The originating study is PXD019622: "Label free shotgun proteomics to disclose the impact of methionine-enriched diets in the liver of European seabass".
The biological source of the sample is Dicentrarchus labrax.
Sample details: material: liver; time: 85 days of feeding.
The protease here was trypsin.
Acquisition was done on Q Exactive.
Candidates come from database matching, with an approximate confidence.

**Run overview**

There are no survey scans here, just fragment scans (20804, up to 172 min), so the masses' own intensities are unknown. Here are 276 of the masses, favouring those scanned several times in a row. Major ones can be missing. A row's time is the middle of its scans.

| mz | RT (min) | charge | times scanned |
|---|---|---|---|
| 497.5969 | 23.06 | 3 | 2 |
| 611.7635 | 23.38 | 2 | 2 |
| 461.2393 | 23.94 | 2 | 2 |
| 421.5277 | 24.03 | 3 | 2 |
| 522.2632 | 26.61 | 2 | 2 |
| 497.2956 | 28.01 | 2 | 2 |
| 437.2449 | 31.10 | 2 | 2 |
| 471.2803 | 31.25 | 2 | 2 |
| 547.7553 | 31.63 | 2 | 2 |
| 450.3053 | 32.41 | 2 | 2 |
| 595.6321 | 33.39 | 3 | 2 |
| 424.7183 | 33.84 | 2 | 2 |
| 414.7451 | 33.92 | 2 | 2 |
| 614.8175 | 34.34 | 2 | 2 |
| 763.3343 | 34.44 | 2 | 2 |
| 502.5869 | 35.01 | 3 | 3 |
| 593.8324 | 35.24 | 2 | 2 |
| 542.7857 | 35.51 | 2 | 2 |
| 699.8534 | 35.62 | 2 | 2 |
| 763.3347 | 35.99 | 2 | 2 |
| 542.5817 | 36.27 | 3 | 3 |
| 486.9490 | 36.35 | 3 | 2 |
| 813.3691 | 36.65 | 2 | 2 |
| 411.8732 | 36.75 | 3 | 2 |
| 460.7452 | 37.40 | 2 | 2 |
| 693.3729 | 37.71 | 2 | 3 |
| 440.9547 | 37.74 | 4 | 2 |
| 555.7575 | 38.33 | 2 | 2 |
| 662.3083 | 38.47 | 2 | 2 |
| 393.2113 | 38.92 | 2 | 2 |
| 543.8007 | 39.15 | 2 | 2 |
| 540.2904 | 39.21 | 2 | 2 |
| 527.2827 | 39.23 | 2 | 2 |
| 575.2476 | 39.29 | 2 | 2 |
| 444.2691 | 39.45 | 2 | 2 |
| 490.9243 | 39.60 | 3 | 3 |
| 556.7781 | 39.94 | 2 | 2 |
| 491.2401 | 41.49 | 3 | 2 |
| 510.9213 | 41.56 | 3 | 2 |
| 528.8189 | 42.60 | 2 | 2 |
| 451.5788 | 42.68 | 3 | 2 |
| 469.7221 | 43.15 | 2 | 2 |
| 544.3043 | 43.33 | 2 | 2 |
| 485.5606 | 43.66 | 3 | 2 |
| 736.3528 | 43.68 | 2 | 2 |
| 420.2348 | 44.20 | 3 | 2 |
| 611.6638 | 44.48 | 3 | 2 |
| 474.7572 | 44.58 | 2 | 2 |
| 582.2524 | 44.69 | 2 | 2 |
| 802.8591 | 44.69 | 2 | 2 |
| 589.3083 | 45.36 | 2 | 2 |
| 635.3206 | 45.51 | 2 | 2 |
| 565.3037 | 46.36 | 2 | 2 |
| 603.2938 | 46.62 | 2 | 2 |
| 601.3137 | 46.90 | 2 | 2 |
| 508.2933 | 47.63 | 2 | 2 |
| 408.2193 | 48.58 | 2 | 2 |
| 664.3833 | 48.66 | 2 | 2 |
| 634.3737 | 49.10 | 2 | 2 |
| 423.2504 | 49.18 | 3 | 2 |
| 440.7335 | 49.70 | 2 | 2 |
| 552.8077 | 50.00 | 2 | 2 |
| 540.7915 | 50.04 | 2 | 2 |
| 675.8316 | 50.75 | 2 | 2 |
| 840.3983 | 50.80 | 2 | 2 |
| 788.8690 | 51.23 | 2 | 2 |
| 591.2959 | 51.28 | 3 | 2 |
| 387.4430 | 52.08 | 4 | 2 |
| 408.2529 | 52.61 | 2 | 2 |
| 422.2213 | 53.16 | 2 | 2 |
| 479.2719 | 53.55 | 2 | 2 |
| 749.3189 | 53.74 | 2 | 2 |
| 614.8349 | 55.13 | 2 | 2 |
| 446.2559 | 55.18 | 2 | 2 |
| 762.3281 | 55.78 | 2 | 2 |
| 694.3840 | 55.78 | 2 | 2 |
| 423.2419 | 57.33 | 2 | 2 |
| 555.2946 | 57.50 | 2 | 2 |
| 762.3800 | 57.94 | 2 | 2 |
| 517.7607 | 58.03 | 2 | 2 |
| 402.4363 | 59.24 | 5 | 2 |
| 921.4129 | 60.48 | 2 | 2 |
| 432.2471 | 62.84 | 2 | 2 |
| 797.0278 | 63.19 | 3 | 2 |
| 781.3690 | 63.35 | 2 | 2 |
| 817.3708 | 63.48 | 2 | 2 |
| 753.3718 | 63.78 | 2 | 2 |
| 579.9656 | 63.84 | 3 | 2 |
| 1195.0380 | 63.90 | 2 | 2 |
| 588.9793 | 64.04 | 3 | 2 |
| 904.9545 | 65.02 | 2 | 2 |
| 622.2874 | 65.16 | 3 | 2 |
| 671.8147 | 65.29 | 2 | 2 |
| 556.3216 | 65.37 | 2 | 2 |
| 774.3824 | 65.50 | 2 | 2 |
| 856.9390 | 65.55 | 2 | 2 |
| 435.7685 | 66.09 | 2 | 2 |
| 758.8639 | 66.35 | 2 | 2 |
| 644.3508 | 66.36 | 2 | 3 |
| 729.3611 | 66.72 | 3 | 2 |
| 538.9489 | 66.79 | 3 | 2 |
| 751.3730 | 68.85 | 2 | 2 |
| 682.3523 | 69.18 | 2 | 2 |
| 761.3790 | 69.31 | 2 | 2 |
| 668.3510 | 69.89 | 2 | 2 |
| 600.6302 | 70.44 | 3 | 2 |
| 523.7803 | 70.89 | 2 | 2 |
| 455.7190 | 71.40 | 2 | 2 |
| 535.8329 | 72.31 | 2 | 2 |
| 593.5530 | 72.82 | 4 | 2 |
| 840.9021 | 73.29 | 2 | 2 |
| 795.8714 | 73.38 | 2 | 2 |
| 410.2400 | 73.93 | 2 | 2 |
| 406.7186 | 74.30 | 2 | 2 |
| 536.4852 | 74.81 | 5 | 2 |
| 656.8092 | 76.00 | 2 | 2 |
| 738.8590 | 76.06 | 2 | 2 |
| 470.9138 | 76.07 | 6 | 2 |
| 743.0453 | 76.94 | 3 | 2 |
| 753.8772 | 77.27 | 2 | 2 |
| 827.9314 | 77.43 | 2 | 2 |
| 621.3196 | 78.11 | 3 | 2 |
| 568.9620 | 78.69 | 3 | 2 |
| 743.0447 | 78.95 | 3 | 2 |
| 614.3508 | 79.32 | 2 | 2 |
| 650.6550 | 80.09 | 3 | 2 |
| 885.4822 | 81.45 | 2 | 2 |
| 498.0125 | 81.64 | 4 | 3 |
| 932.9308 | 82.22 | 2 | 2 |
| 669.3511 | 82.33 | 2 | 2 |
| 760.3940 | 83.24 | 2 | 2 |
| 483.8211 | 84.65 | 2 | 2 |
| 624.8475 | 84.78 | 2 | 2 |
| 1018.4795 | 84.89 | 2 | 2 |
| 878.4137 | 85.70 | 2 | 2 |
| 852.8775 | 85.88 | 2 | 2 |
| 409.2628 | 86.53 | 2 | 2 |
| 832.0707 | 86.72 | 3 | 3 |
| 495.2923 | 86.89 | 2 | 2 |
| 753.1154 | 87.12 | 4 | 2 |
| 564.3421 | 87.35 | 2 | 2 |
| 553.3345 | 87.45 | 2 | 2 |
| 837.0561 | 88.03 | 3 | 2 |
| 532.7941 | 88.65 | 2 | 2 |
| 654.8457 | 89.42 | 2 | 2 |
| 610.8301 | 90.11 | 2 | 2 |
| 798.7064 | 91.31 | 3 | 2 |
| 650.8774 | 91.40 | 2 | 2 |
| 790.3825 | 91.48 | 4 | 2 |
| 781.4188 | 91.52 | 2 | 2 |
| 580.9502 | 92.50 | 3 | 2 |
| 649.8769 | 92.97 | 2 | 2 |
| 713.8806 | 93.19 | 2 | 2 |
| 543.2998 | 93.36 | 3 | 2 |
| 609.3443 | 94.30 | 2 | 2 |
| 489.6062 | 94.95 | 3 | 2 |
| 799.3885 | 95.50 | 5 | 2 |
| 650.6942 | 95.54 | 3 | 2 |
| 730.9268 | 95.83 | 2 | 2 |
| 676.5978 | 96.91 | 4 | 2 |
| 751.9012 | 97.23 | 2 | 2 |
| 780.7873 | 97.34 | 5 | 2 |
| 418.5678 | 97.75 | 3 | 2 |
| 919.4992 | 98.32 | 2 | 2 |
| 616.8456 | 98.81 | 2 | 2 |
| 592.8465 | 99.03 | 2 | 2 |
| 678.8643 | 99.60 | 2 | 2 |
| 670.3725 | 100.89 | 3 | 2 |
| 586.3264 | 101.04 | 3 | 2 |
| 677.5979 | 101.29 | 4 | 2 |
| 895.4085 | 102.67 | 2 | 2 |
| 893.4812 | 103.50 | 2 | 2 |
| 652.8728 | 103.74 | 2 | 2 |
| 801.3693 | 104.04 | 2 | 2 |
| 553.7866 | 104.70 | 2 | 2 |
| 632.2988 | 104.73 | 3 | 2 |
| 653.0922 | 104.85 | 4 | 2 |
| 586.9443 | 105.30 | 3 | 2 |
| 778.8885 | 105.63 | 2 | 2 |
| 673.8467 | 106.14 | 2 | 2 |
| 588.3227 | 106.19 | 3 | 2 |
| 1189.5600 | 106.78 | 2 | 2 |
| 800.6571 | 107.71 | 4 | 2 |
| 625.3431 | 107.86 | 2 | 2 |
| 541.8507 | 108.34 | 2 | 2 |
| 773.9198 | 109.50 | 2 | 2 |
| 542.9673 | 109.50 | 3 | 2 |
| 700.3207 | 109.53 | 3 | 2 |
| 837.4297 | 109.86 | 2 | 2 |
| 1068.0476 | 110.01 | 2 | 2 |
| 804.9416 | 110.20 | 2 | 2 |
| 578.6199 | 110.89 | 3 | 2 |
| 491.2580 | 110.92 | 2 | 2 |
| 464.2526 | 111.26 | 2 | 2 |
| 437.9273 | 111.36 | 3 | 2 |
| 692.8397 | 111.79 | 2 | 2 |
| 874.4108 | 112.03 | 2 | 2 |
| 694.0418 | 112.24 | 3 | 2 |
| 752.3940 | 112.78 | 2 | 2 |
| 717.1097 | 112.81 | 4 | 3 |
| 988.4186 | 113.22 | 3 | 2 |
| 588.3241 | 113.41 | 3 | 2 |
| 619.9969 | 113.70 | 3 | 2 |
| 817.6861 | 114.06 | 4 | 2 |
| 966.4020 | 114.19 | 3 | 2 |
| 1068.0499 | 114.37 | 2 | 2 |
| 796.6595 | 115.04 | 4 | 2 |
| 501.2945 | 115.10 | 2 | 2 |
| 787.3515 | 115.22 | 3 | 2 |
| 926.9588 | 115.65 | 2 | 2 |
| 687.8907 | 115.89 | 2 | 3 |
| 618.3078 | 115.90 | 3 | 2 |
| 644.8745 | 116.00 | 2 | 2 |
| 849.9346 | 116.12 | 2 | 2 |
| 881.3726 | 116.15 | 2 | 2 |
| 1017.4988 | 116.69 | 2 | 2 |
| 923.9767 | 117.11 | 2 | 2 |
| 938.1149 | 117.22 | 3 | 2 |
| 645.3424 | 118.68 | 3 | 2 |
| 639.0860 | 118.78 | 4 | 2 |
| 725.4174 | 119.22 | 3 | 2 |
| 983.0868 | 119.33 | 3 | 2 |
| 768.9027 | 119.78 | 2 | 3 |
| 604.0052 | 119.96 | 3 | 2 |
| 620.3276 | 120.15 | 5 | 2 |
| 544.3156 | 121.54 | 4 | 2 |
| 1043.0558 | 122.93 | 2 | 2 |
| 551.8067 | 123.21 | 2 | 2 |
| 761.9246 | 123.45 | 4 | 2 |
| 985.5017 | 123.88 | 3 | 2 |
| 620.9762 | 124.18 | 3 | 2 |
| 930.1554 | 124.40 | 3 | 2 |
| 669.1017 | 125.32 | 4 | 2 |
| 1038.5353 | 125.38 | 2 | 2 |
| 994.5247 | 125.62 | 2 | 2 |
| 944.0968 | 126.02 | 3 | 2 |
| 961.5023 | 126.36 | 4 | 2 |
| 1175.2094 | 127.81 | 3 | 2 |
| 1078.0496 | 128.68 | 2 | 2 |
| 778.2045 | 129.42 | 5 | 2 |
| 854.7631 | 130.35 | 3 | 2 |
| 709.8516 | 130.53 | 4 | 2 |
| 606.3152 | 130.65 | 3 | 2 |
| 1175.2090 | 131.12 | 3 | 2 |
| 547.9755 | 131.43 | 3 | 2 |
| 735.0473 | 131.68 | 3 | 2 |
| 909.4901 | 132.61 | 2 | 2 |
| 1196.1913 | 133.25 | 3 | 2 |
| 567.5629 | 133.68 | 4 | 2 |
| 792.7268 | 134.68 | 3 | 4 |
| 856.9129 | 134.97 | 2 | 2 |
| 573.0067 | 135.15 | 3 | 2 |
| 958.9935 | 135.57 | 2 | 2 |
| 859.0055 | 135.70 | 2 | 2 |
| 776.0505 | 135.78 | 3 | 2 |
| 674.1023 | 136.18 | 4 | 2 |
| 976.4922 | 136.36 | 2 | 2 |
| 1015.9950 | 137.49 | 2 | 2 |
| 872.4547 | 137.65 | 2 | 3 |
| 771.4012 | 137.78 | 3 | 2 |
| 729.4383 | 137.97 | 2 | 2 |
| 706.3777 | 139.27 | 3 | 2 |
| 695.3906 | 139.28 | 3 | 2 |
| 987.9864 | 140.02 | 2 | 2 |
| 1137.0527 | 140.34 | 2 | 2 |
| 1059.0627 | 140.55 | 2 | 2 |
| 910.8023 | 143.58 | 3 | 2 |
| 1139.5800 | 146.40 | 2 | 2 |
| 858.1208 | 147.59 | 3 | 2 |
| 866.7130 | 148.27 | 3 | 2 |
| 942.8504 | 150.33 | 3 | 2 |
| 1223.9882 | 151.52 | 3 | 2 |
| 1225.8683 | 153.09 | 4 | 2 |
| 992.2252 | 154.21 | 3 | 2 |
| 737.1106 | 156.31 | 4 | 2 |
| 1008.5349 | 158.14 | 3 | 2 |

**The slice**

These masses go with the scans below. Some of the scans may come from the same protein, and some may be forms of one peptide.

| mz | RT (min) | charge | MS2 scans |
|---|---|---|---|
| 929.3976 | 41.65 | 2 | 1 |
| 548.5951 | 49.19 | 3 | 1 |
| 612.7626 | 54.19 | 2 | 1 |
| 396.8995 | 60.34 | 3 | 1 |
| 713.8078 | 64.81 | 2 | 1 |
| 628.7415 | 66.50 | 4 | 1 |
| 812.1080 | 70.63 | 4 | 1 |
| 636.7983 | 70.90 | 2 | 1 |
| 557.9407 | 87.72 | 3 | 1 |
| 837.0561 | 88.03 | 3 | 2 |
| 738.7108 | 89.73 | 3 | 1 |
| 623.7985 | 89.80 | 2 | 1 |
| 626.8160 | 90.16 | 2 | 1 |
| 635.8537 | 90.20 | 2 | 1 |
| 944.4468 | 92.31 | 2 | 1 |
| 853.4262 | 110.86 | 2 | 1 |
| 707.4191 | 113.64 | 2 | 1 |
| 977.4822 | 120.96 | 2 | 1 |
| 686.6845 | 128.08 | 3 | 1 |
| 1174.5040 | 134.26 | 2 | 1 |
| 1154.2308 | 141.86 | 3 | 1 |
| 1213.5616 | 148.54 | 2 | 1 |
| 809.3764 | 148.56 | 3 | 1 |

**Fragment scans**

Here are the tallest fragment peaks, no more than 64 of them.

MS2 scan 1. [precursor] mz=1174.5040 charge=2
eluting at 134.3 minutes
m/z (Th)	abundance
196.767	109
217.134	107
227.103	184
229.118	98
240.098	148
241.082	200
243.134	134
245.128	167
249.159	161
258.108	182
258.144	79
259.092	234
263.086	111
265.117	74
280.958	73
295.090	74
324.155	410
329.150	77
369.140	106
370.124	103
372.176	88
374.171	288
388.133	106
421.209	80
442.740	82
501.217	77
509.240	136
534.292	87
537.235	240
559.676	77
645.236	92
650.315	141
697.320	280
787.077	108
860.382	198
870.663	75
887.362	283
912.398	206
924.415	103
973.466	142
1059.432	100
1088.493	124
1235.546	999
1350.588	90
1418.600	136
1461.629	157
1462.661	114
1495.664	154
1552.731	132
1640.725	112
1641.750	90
Peak annotations: 1235.546 [y10], 324.155 [internal PEP], 374.171 [internal EPF], 887.362 [b7], 697.320 [internal PPEPFE], 537.235 [internal PFEY], 912.398 [y7], 1461.629 [y12], 650.315 [internal PFEYI], 1418.600 [b12-H2O], 243.134 [b2], 263.086 [y2], 388.133 [internal EEE], 370.124 [internal EEE-H2O], 372.176 [b3], 421.209 [internal PEPP], 501.217 [b4]
Best match: IEEEEQEPEPPEPFEYIDE (90%)
From: 26S proteasome non-ATPase regulatory subunit 1 (psmd1, A0A8P4KFW8)

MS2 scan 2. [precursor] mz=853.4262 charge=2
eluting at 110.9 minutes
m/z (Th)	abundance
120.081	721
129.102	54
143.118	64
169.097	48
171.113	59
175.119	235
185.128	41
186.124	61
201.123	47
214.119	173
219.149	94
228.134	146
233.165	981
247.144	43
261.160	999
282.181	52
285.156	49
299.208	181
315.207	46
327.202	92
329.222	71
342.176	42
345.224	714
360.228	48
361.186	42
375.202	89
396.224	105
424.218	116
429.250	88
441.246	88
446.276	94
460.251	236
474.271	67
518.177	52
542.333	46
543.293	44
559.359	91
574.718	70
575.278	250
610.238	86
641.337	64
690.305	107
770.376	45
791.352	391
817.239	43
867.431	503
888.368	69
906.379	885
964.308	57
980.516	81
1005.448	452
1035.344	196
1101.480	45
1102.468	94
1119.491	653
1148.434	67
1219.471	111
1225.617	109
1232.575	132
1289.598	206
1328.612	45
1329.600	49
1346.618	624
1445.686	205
Peak annotations: 261.160 [b2], 233.165 [a2], 906.379 [y8], 120.081 [imm. F], 345.224 [y3], 1119.491 [y10], 1346.618 [y13], 1005.448 [y9], 791.352 [y7], 575.278 [y5], 460.251 [y4], 175.119 [y1], 1289.598 [y12], 1445.686 [y14], 214.119 [internal NV], 228.134 [internal LN], 1232.575 [y11], 690.305 [y6], 1102.468 [y10-NH3], 219.149 [internal FV-CO], 446.276 [a5], 327.202 [internal LNV], 888.368 [y8-H2O], 474.271 [b5], 143.118 [internal GL-CO], 186.124 [internal NV-CO], 171.113 [internal GL], 285.156 [internal GLN], 1329.600 [y13-NH3], 360.228 [b3], 1101.480 [y10-H2O], 1328.612 [y13-H2O], 247.144 [internal FV], 361.186 [internal FVGG], 342.176 [internal GGLN]
Best match: LFVGGLNVDTDDDGLR (99%)
From: RRM domain-containing protein (A0A8C4DCM2)

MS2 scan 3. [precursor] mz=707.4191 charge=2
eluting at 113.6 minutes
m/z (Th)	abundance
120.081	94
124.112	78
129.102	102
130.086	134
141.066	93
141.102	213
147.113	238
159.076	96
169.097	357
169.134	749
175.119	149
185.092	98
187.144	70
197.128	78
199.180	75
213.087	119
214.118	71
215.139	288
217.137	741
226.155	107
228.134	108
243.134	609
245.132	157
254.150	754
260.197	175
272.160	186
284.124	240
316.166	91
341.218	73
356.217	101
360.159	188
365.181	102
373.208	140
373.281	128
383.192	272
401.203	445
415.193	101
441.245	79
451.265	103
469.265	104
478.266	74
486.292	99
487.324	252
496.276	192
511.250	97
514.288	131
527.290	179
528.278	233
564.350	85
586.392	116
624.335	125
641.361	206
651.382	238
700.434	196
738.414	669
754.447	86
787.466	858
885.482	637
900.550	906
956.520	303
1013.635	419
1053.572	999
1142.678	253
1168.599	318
Peak annotations: 900.550 [y8], 787.466 [y7], 254.150 [b3-H2O], 401.203 [b4], 1013.635 [y9], 383.192 [b4-H2O], 1142.678 [y10], 487.324 [y4], 147.113 [y1], 700.434 [y6], 496.276 [b5-H2O], 272.160 [b3], 260.197 [y2], 373.208 [a4], 130.086 [y1-NH3], 514.288 [b5], 373.281 [y3], 586.392 [y5], 129.102 [y1-H2O], 356.217 [internal IEI], 415.193 [internal SNVN], 486.292 [a5], 159.076 [b2], 141.066 [b2-H2O], 441.245 [internal NVNL], 341.218 [internal NLI]
Best match: GTIEILSNVNLIK (99%)
From: Large ribosomal subunit protein uL10 (A0A8C4DG14)
Likely interfering peptide: IMDPAFSSLYLR, charge 2, m/z 706.87; its peaks: 175.119 [y1], 245.132 [b2], 360.159 [b3], 451.265 [y3], 564.350 [y4], 651.382 [y5], 738.414 [y6], 885.482 [y7], 956.520 [y8], 1053.572 [y9], 1168.599 [y10]

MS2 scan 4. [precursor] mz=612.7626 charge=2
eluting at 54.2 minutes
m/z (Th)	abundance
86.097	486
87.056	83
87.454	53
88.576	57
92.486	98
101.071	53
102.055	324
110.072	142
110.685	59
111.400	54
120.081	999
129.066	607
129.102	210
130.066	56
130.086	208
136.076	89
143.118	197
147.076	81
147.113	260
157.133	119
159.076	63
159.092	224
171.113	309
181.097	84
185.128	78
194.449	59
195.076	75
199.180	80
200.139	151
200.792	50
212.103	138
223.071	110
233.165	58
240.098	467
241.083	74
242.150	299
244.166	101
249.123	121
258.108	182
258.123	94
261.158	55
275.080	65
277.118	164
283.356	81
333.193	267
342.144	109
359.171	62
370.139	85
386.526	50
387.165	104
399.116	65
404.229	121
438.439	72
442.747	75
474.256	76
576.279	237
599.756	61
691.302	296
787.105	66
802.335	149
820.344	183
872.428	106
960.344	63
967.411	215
Peak annotations: 120.081 [imm. F], 240.098 [b2-H2O], 102.055 [a1], 691.302 [y6], 333.193 [y2], 147.113 [y1], 576.279 [y5], 159.092 [imm. W], 967.411 [y8], 129.102 [y1-H2O], 130.086 [y1-NH3], 820.344 [y7], 258.108 [b2], 277.118 [internal FE], 802.335 [y7-H2O], 249.123 [internal FE-CO], 404.229 [y3], 387.165 [b3-H2O], 258.123 [internal AW], 241.083 [b2-NH3], 101.071 [imm. Q]
Best match: EQFEDGDAWK (99%)
From: Calreticulin (A0A8P4GRU2)

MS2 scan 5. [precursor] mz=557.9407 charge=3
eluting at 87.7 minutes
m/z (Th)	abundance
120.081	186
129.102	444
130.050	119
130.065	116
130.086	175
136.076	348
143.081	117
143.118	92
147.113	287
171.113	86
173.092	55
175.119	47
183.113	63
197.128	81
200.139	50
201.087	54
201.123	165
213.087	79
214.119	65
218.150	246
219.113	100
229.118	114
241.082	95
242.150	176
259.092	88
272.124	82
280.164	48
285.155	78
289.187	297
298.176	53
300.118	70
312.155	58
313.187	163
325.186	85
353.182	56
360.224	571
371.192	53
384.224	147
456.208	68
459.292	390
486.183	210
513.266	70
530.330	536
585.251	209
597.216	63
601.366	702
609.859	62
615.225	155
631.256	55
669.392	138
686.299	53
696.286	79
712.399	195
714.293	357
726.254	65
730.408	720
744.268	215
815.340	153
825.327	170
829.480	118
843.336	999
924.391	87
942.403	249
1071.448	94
Peak annotations: 843.336 [b8], 730.408 [y8], 601.366 [y7], 360.224 [y4], 530.330 [y6], 129.102 [y1-H2O], 459.292 [y5], 714.293 [b7], 289.187 [y3], 147.113 [y1], 942.403 [b9], 218.150 [y2], 486.183 [internal PDSGE], 585.251 [b6], 712.399 [y8-H2O], 242.150 [internal AAV], 130.086 [y1-NH3], 825.327 [b8-H2O], 201.123 [y2-NH3], 313.187 [internal AAVA], 615.225 [internal PDSGEE], 815.340 [a8], 829.480 [y9], 143.081 [internal AA], 229.118 [internal EV], 241.082 [internal EE-H2O], 1071.448 [b10], 143.118 [internal AV-CO], 259.092 [internal EE], 924.391 [b9-H2O], 171.113 [internal AV], 272.124 [internal EAA], 197.128 [b2], 696.286 [b7-H2O], 213.087 [internal PD], 300.118 [internal PDS], 456.208 [b5], 214.119 [internal AAA], 312.155 [b3], 173.092 [internal EA-CO], 201.087 [internal EA], 686.299 [a7], 371.192 [internal VEAA], 200.139 [y2-H2O]
Best match: VPDSGEEEVEAAVAAAK (90%); or PVDSGEEEVEAAVAAAK (10%)
These differ by one swap of neighbours.
From: 2-aminomuconic semialdehyde dehydrogenase (aldh8a1, A0A8C4E694)

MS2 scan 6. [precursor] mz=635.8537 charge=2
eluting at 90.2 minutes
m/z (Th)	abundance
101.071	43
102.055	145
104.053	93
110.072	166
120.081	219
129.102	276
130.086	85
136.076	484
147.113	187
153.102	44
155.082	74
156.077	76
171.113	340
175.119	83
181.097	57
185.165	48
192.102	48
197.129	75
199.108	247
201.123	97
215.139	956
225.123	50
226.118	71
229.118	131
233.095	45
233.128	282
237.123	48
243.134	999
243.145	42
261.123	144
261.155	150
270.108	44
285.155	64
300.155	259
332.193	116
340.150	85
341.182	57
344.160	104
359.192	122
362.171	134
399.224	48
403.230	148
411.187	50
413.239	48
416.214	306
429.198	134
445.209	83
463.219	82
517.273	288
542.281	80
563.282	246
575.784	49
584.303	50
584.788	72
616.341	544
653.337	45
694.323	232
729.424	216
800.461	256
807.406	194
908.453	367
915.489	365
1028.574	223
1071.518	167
Peak annotations: 243.134 [b2], 215.139 [a2], 616.341 [y6], 915.489 [y9], 517.273 [y5], 129.102 [y1-H2O], 300.155 [internal IDA], 800.461 [y8], 1028.574 [y10], 729.424 [y7], 147.113 [y1], 261.155 [y2], 403.230 [y4], 102.055 [imm. E], 429.198 [internal EIDA], 229.118 [internal ID], 332.193 [y3], 201.123 [internal ID-CO], 130.086 [y1-NH3], 542.281 [b5], 285.155 [internal VNA], 225.123 [b2-H2O], 413.239 [internal IDAI], 399.224 [internal DAIV], 243.145 [y2-H2O]
Best match: LEIDAIVNAANK (99%)
From: Mono-ADP ribosylhydrolase 1 (macrod1, A0A8P4FWG8)

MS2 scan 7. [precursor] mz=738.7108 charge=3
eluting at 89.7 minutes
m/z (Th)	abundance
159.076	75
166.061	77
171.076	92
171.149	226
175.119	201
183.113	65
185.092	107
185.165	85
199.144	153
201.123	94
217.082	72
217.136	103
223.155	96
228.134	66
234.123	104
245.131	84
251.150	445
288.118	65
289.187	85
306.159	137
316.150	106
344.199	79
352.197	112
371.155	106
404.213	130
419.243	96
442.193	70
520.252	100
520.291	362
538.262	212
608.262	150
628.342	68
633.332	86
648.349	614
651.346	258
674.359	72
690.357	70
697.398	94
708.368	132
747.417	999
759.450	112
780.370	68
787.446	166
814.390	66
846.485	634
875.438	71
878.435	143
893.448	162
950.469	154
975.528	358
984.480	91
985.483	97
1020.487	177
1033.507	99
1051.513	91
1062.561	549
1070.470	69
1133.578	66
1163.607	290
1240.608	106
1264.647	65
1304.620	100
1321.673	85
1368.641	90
Peak annotations: 747.417 [y6], 846.485 [y7], 648.349 [y5], 1062.561 [y9], 251.150 [b2], 520.291 [y4], 975.528 [y8], 1163.607 [y10], 651.346 [b6], 171.149 [internal VV-CO], 538.262 [b5], 175.119 [y1], 893.448 [b9], 950.469 [b10], 199.144 [internal VV], 306.159 [y2], 708.368 [b7], 352.197 [b3], 316.150 [internal SEV], 217.136 [internal IM-CO], 520.252 [b5-H2O], 1033.507 [b11-H2O], 419.243 [y3], 223.155 [a2], 1051.513 [b11], 1368.641 [b14], 633.332 [b6-H2O], 1321.673 [y12], 245.131 [internal IM], 159.076 [internal GT], 217.082 [internal SE], 875.438 [b9-H2O], 690.357 [b7-H2O], 228.134 [internal VQ], 1264.647 [y11], 288.118 [internal TAD]
Best match: LHTADIGGQGTTSEVVQTIMR (99%)
From: Isocitrate dehydrogenase [NAD] subunit, mitochondrial (idh3g, A0A8P4JWD1)

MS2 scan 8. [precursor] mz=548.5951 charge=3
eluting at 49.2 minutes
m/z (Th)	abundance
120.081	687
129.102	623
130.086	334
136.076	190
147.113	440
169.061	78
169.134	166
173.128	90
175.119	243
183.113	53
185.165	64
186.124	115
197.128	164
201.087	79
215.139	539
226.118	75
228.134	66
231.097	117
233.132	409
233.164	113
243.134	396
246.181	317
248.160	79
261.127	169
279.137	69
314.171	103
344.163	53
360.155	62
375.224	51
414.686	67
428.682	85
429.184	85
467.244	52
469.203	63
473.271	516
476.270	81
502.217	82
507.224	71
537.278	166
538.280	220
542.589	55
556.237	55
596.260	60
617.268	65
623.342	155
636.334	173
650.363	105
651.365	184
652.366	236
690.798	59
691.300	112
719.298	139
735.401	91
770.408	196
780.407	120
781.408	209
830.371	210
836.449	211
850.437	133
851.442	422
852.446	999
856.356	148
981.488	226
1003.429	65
Peak annotations: 120.081 [imm. F], 129.102 [y1-H2O], 147.113 [y1], 130.086 [y1-NH3], 246.181 [y2], 770.408 [y6], 136.076 [imm. Y], 623.342 [y5], 856.356 [b8-H2O], 719.298 [b7-H2O], 429.184 [b8-H2O++ isotope], 428.682 [b8-H2O++], 502.217 [b9-H2O++], 476.270 [y4], 169.061 [b2-H2O], 1003.429 [b9-H2O], 469.203 [b5-H2O], 360.155 [b7-H2O++], 690.798 [b12-H2O++], 542.589 [prec-H2O+++], 556.237 [b6-H2O], 375.224 [y3]
Best match: EGGKDSYHFFTEVK (90%)
From: 2-aminomuconic semialdehyde dehydrogenase (aldh8a1, A0A8C4E694)

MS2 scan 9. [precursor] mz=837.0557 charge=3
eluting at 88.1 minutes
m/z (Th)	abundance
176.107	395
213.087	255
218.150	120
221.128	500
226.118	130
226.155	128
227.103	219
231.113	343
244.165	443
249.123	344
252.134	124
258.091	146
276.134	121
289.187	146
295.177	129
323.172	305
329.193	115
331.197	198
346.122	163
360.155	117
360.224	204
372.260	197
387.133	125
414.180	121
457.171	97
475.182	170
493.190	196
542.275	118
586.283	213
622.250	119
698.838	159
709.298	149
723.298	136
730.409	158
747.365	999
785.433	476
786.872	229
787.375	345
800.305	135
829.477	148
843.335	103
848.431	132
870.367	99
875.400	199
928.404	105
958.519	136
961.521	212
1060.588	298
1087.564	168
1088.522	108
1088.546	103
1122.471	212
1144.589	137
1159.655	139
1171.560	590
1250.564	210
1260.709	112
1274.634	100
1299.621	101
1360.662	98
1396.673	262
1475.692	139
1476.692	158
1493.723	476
Against scan 5, this peptide measures about 837.35 Da heavier. The peaks in common include that scan's y2, y3, y4, y8 and y9.
Peak annotations: 787.375 [y16++ isotope], 786.872 [y16++], 360.224 [y4], 1087.564 [y11], 1476.692 [y15 isotope], 730.409 [y8], 829.477 [y9], 289.187 [y3], 1475.692 [y15], 958.519 [y10], 218.150 [y2], 1360.662 [y14]
Best match: TGEVYC(cam)KVPDSGEEEVEAAVAAAK (90%)
From: 2-aminomuconic semialdehyde dehydrogenase (aldh8a1, A0A8C4E694)

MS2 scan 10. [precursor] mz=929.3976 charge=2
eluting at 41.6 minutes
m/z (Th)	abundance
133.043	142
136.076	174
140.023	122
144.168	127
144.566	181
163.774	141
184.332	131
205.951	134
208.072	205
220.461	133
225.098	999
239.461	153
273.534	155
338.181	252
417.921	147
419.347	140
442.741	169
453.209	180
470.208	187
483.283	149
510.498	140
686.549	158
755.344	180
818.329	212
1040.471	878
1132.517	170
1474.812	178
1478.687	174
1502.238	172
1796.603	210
Peak annotations: 225.098 [b2], 1040.471 [y9], 338.181 [b3], 818.329 [b7], 470.208 [y3], 453.209 [b4], 755.344 [y6], 136.076 [imm. Y], 133.043 [imm. C(cam)]
Best match: SHIDSYDPSTGEVYC(cam)K (90%)
From: 2-aminomuconic semialdehyde dehydrogenase (aldh8a1, A0A8C4E694)

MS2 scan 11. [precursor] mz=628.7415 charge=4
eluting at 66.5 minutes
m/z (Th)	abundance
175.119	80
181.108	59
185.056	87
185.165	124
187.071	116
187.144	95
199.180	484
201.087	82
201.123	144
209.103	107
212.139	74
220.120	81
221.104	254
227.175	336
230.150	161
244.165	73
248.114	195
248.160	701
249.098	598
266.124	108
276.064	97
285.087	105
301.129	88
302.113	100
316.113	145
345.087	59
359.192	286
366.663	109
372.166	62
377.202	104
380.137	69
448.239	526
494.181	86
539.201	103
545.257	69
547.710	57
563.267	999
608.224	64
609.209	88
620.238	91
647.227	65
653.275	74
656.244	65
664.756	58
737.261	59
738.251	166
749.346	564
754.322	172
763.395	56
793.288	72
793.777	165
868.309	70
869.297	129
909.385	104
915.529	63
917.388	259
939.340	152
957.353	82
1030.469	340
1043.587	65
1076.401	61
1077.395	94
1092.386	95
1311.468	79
Peak annotations: 563.267 [y5], 248.160 [y2], 249.098 [b2-NH3], 749.346 [y6], 448.239 [y4], 359.192 [y3-H2O], 248.114 [b2-H2O], 738.251 [b6-NH3], 793.777 [b13-NH3++], 230.150 [y2-H2O], 939.340 [b8-H2O], 316.113 [internal DAE], 869.297 [b7-NH3], 187.071 [internal DA], 366.663 [y6-NH3++], 266.124 [b2], 209.103 [internal AH], 377.202 [y3], 539.201 [b9-NH3++], 302.113 [internal WD], 276.064 [internal C(cam)D], 1077.395 [b9-NH3], 620.238 [b10-H2O++], 301.129 [internal HY], 609.209 [b5-NH3], 494.181 [b4-H2O], 201.087 [internal AE], 957.353 [b8], 793.288 [b13-H2O++], 868.309 [b7-H2O], 545.257 [y5-H2O], 380.137 [b3-NH3], 656.244 [b11-NH3++], 608.224 [b5-H2O], 372.166 [internal AHY], 1076.401 [b9-H2O], 737.261 [b6-H2O], 181.108 [internal AH-CO], 664.756 [b11++], 547.710 [b9++]
Best match: QHMDNEMAHYAC(cam)DC(cam)WDAETK (99%)
From: Glycine--tRNA ligase (A0A8C4FCL3)
Likely interfering peptide: ILLYTNTC(cam)MK, charge 2, m/z 628.82; its peaks: 227.175 [b2], 653.275 [y5], 754.322 [y6], 917.388 [y7], 1030.469 [y8]

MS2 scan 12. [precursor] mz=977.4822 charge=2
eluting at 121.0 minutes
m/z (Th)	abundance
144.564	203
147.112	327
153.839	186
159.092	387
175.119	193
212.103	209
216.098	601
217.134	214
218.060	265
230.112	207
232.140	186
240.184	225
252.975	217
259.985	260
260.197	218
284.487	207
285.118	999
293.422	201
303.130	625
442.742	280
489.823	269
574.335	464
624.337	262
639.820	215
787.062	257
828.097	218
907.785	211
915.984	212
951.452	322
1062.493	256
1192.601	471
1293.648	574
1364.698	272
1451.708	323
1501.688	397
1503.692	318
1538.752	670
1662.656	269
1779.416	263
Peak annotations: 285.118 [b3-H2O], 1538.752 [y13], 303.130 [b3], 216.098 [b2], 1293.648 [y10], 1192.601 [y9], 574.335 [y4], 159.092 [imm. W], 147.112 [y1], 1451.708 [y12], 951.452 [y7], 1364.698 [y11], 1062.493 [y8-NH3], 260.197 [y2]
Best match: TNSISSATLQDFDWQLK (99%)
From: COMM domain containing 8 (commd8, A0A8C4H7X0)

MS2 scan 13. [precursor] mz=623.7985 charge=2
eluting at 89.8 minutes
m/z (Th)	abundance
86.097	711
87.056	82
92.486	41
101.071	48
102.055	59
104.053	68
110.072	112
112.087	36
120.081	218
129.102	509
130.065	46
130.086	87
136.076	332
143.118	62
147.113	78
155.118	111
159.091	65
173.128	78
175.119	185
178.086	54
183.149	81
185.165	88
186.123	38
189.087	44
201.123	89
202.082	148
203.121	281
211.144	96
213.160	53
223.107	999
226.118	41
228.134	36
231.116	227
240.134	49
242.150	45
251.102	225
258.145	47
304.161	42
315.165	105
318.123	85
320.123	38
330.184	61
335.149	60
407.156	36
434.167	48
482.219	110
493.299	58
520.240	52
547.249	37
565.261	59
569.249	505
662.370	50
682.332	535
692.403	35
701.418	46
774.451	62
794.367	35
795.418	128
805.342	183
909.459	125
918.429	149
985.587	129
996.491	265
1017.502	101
Peak annotations: 223.107 [a2], 86.097 [imm. L/I], 682.332 [y5], 569.249 [y4], 136.076 [imm. Y], 996.491 [y8], 251.102 [b2], 120.081 [imm. F], 175.119 [y1], 202.082 [internal SN], 795.418 [y6], 909.459 [y7], 482.219 [y3], 315.165 [internal SNL], 201.123 [internal LS], 318.123 [y2-NH3], 87.056 [imm. N], 173.128 [internal LS-CO], 335.149 [y2], 565.261 [b5], 434.167 [b4-H2O], 320.123 [b3-H2O], 547.249 [b5-H2O], 228.134 [internal NL], 112.087 [imm. R-NH3]
Best match: SYSNLLSFC(cam)R (99%)
From: Metaxin-2 (A0A8C4H061)

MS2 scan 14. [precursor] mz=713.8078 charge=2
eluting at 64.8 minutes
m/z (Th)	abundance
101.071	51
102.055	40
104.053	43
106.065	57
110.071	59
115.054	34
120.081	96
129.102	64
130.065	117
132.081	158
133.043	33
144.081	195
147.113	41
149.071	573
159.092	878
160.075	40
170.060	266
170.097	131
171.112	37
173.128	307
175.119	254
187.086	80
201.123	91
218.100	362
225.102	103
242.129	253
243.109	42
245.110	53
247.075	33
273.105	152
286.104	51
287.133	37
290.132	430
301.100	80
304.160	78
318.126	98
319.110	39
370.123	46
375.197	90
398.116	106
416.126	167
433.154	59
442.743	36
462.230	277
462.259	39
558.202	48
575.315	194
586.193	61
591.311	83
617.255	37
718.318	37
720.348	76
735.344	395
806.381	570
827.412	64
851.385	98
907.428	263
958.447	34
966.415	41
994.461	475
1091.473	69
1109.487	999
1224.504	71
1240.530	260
Peak annotations: 1109.487 [y10], 159.092 [imm. W], 806.381 [y7], 994.461 [y9], 290.132 [a2], 735.344 [y6], 173.128 [internal LS-CO], 462.230 [y4], 907.428 [y8], 1240.530 [y11], 175.119 [y1], 575.315 [y5], 318.126 [b2], 201.123 [internal LS], 375.197 [y3], 304.160 [y2], 1091.473 [y10-H2O], 433.154 [b3], 104.053 [imm. M], 102.055 [imm. E], 287.133 [y2-NH3], 718.318 [y6-NH3], 133.043 [imm. C(cam)], 247.075 [internal MD]
Best match: WMDSTAC(cam)LSAER (99%)
From: Acyl-coenzyme A thioesterase 11 (acot11a, A0A8C4D5Q0)

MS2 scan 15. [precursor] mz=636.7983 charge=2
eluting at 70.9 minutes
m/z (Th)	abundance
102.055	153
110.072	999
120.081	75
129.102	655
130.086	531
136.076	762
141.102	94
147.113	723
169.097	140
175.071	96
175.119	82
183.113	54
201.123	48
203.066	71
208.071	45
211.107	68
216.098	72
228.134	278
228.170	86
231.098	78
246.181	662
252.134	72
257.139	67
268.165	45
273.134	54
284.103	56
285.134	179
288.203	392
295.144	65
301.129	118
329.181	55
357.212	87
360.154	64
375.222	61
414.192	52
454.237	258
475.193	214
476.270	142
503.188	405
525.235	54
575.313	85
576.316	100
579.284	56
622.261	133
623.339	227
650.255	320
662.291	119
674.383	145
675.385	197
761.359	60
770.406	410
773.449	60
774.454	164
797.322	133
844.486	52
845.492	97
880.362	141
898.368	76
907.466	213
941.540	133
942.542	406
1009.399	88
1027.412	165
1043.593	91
Relative to scan 8, this peptide measures about 371.18 Da lighter. Shared peaks include scan 8's y1, y2, y3, y4, y5 and y6.
Peak annotations: 110.072 [imm. H], 136.076 [imm. Y], 147.113 [y1], 246.181 [y2], 129.102 [y1-H2O], 130.086 [y1-NH3], 770.406 [y6], 503.188 [b4], 650.255 [b5], 454.237 [y7++], 623.339 [y5], 475.193 [a4], 907.466 [y7], 285.134 [internal HF], 1027.412 [b8], 102.055 [imm. E], 476.270 [y4], 880.362 [b7-H2O], 797.322 [b6], 622.261 [a5], 301.129 [internal YH], 175.071 [a2], 1009.399 [b8-H2O], 357.212 [y3-H2O], 228.170 [y2-H2O], 231.098 [internal TE], 898.368 [b7], 120.081 [imm. F], 203.066 [b2], 257.139 [internal HF-CO], 295.144 [internal FF], 375.222 [y3], 579.284 [y9++], 525.235 [internal FFTE], 273.134 [internal YH-CO]
Best match: DSYHFFTEVK (99%)
From: 2-aminomuconic semialdehyde dehydrogenase (aldh8a1, A0A8C4E694)
Likely interfering peptide: INTPAVVTADLR, charge 2, m/z 635.36; its peaks: 175.119 [y1], 228.134 [b2], 288.203 [y2], 329.181 [b3], 575.313 [y5], 674.383 [y6], 773.449 [y7], 844.486 [y8], 941.540 [y9]

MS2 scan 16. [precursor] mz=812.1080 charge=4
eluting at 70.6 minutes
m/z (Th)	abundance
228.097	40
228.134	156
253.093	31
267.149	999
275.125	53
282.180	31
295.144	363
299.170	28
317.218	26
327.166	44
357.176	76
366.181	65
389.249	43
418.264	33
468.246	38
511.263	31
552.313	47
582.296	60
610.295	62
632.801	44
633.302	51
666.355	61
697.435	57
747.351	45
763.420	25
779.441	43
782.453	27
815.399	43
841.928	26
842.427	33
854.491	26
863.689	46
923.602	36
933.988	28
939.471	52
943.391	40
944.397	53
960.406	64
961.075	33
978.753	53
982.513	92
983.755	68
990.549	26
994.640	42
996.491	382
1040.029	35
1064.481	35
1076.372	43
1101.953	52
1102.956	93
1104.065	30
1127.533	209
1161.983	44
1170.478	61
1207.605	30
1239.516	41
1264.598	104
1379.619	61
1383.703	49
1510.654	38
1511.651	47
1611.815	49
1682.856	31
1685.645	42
Peak annotations: 267.149 [a2], 996.491 [y8], 295.144 [b2], 1127.533 [y9], 228.134 [internal VQ], 1264.598 [y10], 983.755 [y25+++], 366.181 [b3], 1170.478 [y19++], 1379.619 [y11], 666.355 [y5], 275.125 [internal HH], 939.471 [y7], 1101.953 [y18++], 633.302 [y10++ isotope], 552.313 [y4], 1511.651 [y12 isotope], 632.801 [y10++], 779.441 [y6], 389.249 [y3], 943.391 [y15++], 1510.654 [y12], 253.093 [internal DH]
Best match: FFASSVQHHTTDC(cam)SQMDHMGC(cam)LNYTIR as its M+2 isotope (90%)
From: 2-aminomuconic semialdehyde dehydrogenase (aldh8a1, A0A8C4E694)

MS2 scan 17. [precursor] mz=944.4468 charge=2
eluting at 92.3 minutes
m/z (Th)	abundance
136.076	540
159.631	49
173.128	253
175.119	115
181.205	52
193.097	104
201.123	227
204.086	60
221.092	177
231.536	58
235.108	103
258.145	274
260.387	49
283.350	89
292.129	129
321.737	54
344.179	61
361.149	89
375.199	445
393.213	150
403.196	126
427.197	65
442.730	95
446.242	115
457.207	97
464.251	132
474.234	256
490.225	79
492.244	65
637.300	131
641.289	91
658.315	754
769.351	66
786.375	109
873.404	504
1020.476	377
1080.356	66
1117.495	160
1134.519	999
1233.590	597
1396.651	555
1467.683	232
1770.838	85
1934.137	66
Peak annotations: 1134.519 [y10], 658.315 [y6], 1233.590 [y11], 1396.651 [y12], 136.076 [imm. Y], 873.404 [y8], 375.199 [y3], 1020.476 [y9], 258.145 [b3], 474.234 [b5-H2O], 173.128 [a2], 1467.683 [y13], 201.123 [b2], 221.092 [internal GY], 1117.495 [y10-NH3], 464.251 [a5], 637.300 [b6-H2O], 292.129 [internal GYA], 403.196 [b4-H2O], 175.119 [y1], 786.375 [y7], 193.097 [internal GY-CO], 235.108 [internal YA], 641.289 [y6-NH3], 490.225 [y4], 769.351 [y7-NH3], 492.244 [b5]
Best match: SLGYAYVNFSQPADAER (99%)
From: Poly(A) binding protein, cytoplasmic 4 (inducible form) (A0A8C4DEQ2)

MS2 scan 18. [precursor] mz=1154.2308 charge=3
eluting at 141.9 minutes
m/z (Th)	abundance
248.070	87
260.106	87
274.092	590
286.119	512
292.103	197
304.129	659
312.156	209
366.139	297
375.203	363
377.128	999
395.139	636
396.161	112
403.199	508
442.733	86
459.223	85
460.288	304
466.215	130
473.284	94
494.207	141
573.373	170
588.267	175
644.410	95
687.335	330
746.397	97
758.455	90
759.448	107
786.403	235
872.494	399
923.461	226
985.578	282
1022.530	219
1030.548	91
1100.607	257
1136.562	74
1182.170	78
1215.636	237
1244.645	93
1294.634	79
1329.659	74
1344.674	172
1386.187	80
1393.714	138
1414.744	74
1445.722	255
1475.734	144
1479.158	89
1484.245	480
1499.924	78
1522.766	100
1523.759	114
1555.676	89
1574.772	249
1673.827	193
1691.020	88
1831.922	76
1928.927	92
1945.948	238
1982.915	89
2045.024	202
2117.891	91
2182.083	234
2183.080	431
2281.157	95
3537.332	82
Peak annotations: 377.128 [b3-H2O], 395.139 [b3], 1484.245 [y27++], 2183.080 [y20 isotope], 872.494 [y8], 687.335 [internal PVDFEV], 460.288 [y4], 985.578 [y9], 1100.607 [y10], 1445.722 [y13], 1574.772 [y14], 1945.948 [y18], 1215.636 [y11], 2182.083 [y20], 312.156 [internal PVD], 2045.024 [y19], 1673.827 [y15], 588.267 [internal PVDFE], 1344.674 [y12], 573.373 [y5], 1475.734 [y27-NH3++], 494.207 [b4], 466.215 [a4], 2281.157 [y21], 644.410 [y6], 1928.927 [y18-NH3], 758.455 [y7], 260.106 [internal C(cam)V], 248.070 [internal SC(cam)], 459.223 [internal PVDF], 1386.187 [y25++], 1831.922 [y17]
Best match: FSC(cam)VPVDFEVVHVNSAVETEDDINNAITAIR (99%)
From: Isocitrate dehydrogenase [NAD] subunit, mitochondrial (idh3g, A0A8P4JWD1)

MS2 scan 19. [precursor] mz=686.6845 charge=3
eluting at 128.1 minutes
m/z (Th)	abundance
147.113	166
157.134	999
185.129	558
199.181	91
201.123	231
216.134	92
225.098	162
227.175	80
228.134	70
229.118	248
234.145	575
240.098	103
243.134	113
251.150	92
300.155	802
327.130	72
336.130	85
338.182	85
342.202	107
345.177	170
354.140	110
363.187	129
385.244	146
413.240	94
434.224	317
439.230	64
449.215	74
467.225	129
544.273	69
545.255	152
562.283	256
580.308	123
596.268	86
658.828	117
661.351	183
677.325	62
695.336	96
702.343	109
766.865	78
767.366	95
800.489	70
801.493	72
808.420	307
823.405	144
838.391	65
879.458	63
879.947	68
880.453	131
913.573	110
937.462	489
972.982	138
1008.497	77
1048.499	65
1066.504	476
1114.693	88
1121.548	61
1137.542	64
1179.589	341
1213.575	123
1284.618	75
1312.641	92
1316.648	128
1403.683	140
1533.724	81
Peak annotations: 157.134 [a2], 300.155 [b3], 234.145 [y2], 185.129 [b2], 937.462 [y8], 1066.504 [y9], 1179.589 [y10], 434.224 [y4], 808.420 [y7], 562.283 [y5], 229.118 [internal DL], 201.123 [internal DL-CO], 661.351 [y6], 345.177 [y3-H2O], 147.113 [y1], 225.098 [internal SH], 545.255 [y5-NH3], 385.244 [a4], 823.405 [y14++], 1403.683 [y12], 972.982 [y17++], 880.453 [y15++ isotope], 467.225 [internal LESH], 363.187 [y3], 1316.648 [y11], 658.828 [y11++], 243.134 [internal LE], 354.140 [internal ESH], 702.343 [y12++], 342.202 [internal DLL], 767.366 [y13++ isotope], 413.240 [b4], 216.134 [y2-H2O], 251.150 [internal HL], 199.181 [internal LL-CO], 338.182 [internal SHL], 336.130 [internal ESH-H2O], 227.175 [internal LL], 766.865 [y13++], 228.134 [internal VQ], 544.273 [y5-H2O], 879.947 [y15++], 1048.499 [y9-H2O], 879.458 [b8]
Best match: LADLLESHLEEFVQAESK (99%)
From: 2-aminomuconic semialdehyde dehydrogenase (aldh8a1, A0A8C4E694)

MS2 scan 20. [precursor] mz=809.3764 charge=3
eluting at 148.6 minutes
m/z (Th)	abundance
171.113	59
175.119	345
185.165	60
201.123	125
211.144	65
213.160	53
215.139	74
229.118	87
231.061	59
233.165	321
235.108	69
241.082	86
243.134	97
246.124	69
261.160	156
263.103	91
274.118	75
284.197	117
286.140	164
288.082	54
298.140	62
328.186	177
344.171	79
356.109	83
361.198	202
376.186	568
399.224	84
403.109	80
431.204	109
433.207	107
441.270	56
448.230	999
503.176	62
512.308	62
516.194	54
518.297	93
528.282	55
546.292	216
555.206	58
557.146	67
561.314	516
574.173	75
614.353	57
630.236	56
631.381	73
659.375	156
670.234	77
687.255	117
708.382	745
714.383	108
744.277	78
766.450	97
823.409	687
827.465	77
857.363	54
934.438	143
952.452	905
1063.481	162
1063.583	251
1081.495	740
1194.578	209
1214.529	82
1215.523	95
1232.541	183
Peak annotations: 448.230 [y3], 952.452 [y7], 708.382 [y5], 1081.495 [y8], 823.409 [y6], 376.186 [b3], 561.314 [y4], 175.119 [y1], 233.165 [a2], 546.292 [b5], 1194.578 [y9], 361.198 [y2], 1232.541 [b12], 286.140 [internal DLG], 1063.481 [y8-H2O], 659.375 [b6], 261.160 [b2], 934.438 [y7-H2O], 201.123 [internal IS], 284.197 [internal LGL], 431.204 [y3-NH3], 433.207 [internal FDLG], 243.134 [internal LE], 1215.523 [b12-NH3], 518.297 [a5], 263.103 [internal FD], 229.118 [internal DL], 399.224 [internal DLGL], 1214.529 [b12-H2O], 403.109 [internal GDDD], 344.171 [y2-NH3], 274.118 [internal SW], 215.139 [internal LE-CO], 631.381 [a6], 235.108 [internal FD-CO], 246.124 [internal SW-CO], 171.113 [internal LG], 231.061 [internal DD], 528.282 [b5-H2O], 288.082 [internal GDD]
Best match: IFDLGLGDDDGNLEEDFISWR (99%)
From: NADPH--cytochrome P450 reductase (POR, A0A8C4E776)

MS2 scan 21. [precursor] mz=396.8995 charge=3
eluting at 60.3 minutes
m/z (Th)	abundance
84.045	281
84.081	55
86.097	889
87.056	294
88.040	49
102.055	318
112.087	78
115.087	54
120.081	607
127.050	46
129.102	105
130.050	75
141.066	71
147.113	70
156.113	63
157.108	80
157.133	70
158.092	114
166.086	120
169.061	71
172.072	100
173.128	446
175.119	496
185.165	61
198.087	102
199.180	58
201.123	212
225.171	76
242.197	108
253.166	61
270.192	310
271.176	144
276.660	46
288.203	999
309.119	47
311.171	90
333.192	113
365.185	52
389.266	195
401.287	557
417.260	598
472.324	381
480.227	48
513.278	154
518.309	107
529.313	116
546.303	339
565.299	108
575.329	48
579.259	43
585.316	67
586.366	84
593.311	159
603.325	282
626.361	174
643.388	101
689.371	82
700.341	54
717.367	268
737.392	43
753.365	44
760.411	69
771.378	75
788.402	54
Peak annotations: 288.203 [y2], 86.097 [imm. L/I], 401.287 [y3], 175.119 [y1], 472.324 [y4], 270.192 [y2-H2O], 717.367 [b7], 271.176 [y2-NH3], 158.092 [y1-NH3], 689.371 [a7], 157.108 [y1-H2O], 112.087 [imm. R-NH3], 771.378 [b8-NH3], 760.411 [a8], 788.402 [b8], 700.341 [b7-NH3]
Best match: MLRSAASALLR (65%)
From: Glycine--tRNA ligase (A0A8C4FCL3), if the peptide is right

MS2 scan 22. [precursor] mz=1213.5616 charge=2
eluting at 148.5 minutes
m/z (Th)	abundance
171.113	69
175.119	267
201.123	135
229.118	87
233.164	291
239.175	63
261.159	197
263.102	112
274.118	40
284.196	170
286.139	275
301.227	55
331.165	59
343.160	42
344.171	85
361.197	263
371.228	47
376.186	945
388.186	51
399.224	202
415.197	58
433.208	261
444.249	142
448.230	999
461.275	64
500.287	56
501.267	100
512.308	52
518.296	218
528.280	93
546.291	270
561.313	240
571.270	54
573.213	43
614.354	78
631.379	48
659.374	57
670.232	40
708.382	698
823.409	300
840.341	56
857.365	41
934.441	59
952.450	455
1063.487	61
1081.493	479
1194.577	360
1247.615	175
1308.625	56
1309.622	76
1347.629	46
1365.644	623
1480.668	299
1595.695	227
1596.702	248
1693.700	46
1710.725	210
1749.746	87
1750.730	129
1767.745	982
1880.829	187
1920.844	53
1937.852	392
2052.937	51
Same neutral mass as scan 20, in a different charge state and at about the same time. The peaks in common include that scan's y2, y3, y4, y5, y6, y7, y8 and y9.
Peak annotations: 448.230 [y3], 1767.745 [y15], 376.186 [b3], 708.382 [y5], 1365.644 [y11], 1081.493 [y8], 952.450 [y7], 1937.852 [y17], 1194.577 [y9], 823.409 [y6], 1480.668 [y12], 233.164 [a2], 286.139 [internal DLG], 546.291 [b5], 175.119 [y1], 361.197 [y2], 433.208 [internal FDLG], 1596.702 [y13 isotope], 561.313 [y4], 1595.695 [y13], 518.296 [a5], 1710.725 [y14], 399.224 [internal DLGL], 261.159 [b2], 1880.829 [y16], 284.196 [internal LGL], 201.123 [internal IS], 1750.730 [y15-NH3], 263.102 [internal FD], 528.280 [b5-H2O], 1749.746 [y15-H2O], 229.118 [internal DL], 344.171 [y2-NH3], 1309.622 [y10 isotope], 171.113 [internal LG], 1063.487 [y8-H2O], 934.441 [y7-H2O], 659.374 [b6], 1308.625 [y10], 631.379 [a6], 1347.629 [y11-H2O], 1693.700 [y14-NH3], 343.160 [internal GLGD], 274.118 [internal SW]
Best match: IFDLGLGDDDGNLEEDFISWR (99%)
From: NADPH--cytochrome P450 reductase (POR, A0A8C4E776)

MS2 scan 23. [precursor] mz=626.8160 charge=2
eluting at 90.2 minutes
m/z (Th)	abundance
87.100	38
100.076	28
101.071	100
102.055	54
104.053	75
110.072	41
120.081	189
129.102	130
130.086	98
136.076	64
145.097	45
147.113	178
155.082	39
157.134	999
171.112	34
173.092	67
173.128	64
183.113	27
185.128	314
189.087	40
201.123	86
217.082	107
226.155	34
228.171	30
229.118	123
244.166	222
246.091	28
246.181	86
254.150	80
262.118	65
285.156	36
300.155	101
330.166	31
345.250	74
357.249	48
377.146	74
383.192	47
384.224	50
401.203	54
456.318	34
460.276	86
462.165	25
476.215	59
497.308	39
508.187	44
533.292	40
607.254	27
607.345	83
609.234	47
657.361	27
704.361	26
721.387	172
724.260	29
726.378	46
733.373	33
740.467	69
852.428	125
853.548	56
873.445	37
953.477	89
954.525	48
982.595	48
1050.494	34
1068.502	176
Peak annotations: 157.134 [a2], 185.128 [b2], 120.081 [imm. F], 147.113 [y1], 1068.502 [y9], 721.387 [y6], 129.102 [y1-H2O], 852.428 [y7], 229.118 [internal LD], 217.082 [internal DT], 300.155 [b3], 130.086 [y1-NH3], 953.477 [y8], 201.123 [internal LD-CO], 460.276 [y4], 246.181 [y2], 607.345 [y5], 104.053 [imm. M], 345.250 [y3], 377.146 [internal NFD], 262.118 [internal NF], 476.215 [internal NFDV], 401.203 [b4], 383.192 [b4-H2O], 508.187 [internal MNFD], 189.087 [internal DT-CO], 1050.494 [y9-H2O], 330.166 [internal LDT], 228.171 [y2-H2O], 246.091 [internal MN], 704.361 [y6-NH3], 462.165 [internal DTMN]
Best match: ALDTMNFDVVK (99%)
From: Poly(A) binding protein, cytoplasmic 4 (inducible form) (A0A8C4DEQ2)
Likely interfering peptide: ATVELNGIVIPK, charge 2, m/z 627.38; its peaks: 173.092 [b2], 244.166 [y2], 357.249 [y3], 456.318 [y4], 740.467 [y7], 853.548 [y8], 982.595 [y9]

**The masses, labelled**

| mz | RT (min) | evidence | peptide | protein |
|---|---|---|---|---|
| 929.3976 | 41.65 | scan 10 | SHIDSYDPSTGEVYC(cam)K | aldh8a1 |
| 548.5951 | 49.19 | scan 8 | EGGKDSYHFFTEVK | aldh8a1 |
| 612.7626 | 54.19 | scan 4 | EQFEDGDAWK | Calreticulin (A0A8P4GRU2) |
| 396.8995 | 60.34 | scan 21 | MLRSAASALLR (uncertain) | Glycine--tRNA ligase (A0A8C4FCL3), if the peptide is right |
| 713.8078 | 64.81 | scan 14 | WMDSTAC(cam)LSAER | acot11a |
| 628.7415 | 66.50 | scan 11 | QHMDNEMAHYAC(cam)DC(cam)WDAETK | Glycine--tRNA ligase (A0A8C4FCL3) |
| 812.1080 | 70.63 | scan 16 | FFASSVQHHTTDC(cam)SQMDHMGC(cam)LNYTIR as its M+2 isotope | aldh8a1 |
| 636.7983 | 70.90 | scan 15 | DSYHFFTEVK | aldh8a1 |
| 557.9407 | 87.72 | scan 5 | VPDSGEEEVEAAVAAAK | aldh8a1 |
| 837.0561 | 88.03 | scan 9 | TGEVYC(cam)KVPDSGEEEVEAAVAAAK | aldh8a1 |
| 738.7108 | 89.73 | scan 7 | LHTADIGGQGTTSEVVQTIMR | idh3g |
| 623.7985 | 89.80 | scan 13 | SYSNLLSFC(cam)R | Metaxin-2 (A0A8C4H061) |
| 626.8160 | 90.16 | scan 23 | ALDTMNFDVVK | Poly(A) binding protein, cytoplasmic 4 (inducible form) (A0A8C4DEQ2) |
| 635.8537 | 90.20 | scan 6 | LEIDAIVNAANK | macrod1 |
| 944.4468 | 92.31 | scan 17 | SLGYAYVNFSQPADAER | Poly(A) binding protein, cytoplasmic 4 (inducible form) (A0A8C4DEQ2) |
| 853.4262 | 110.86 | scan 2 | LFVGGLNVDTDDDGLR | RRM domain-containing protein (A0A8C4DCM2) |
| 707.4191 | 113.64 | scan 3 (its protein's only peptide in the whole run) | GTIEILSNVNLIK | Large ribosomal subunit protein uL10 (A0A8C4DG14) (rests on one peptide) |
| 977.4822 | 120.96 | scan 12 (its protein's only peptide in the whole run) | TNSISSATLQDFDWQLK | commd8 (rests on one peptide) |
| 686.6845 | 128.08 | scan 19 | LADLLESHLEEFVQAESK | aldh8a1 |
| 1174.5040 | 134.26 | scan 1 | IEEEEQEPEPPEPFEYIDE | psmd1 |
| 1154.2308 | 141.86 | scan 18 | FSC(cam)VPVDFEVVHVNSAVETEDDINNAITAIR | idh3g |
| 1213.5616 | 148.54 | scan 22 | IFDLGLGDDDGNLEEDFISWR | POR |
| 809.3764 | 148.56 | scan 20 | IFDLGLGDDDGNLEEDFISWR | POR |

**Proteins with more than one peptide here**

- Scans 5, 8, 9, 10, 15, 16 and 19: 7 peptides of 2-aminomuconic semialdehyde dehydrogenase (aldh8a1, A0A8C4E694). These scans cover residues 22-54, 75-92, 115-141 and 467-480 of its 486 residues.
- Scans 7 and 18: 2 peptides of Isocitrate dehydrogenase [NAD] subunit, mitochondrial (idh3g, A0A8P4JWD1). These scans cover residues 81-111 and 364-384 of its 396 residues.
- Scans 17 and 23: 2 peptides of Poly(A) binding protein, cytoplasmic 4 (inducible form) (A0A8C4DEQ2). These scans cover residues 46-73 of its 410 residues.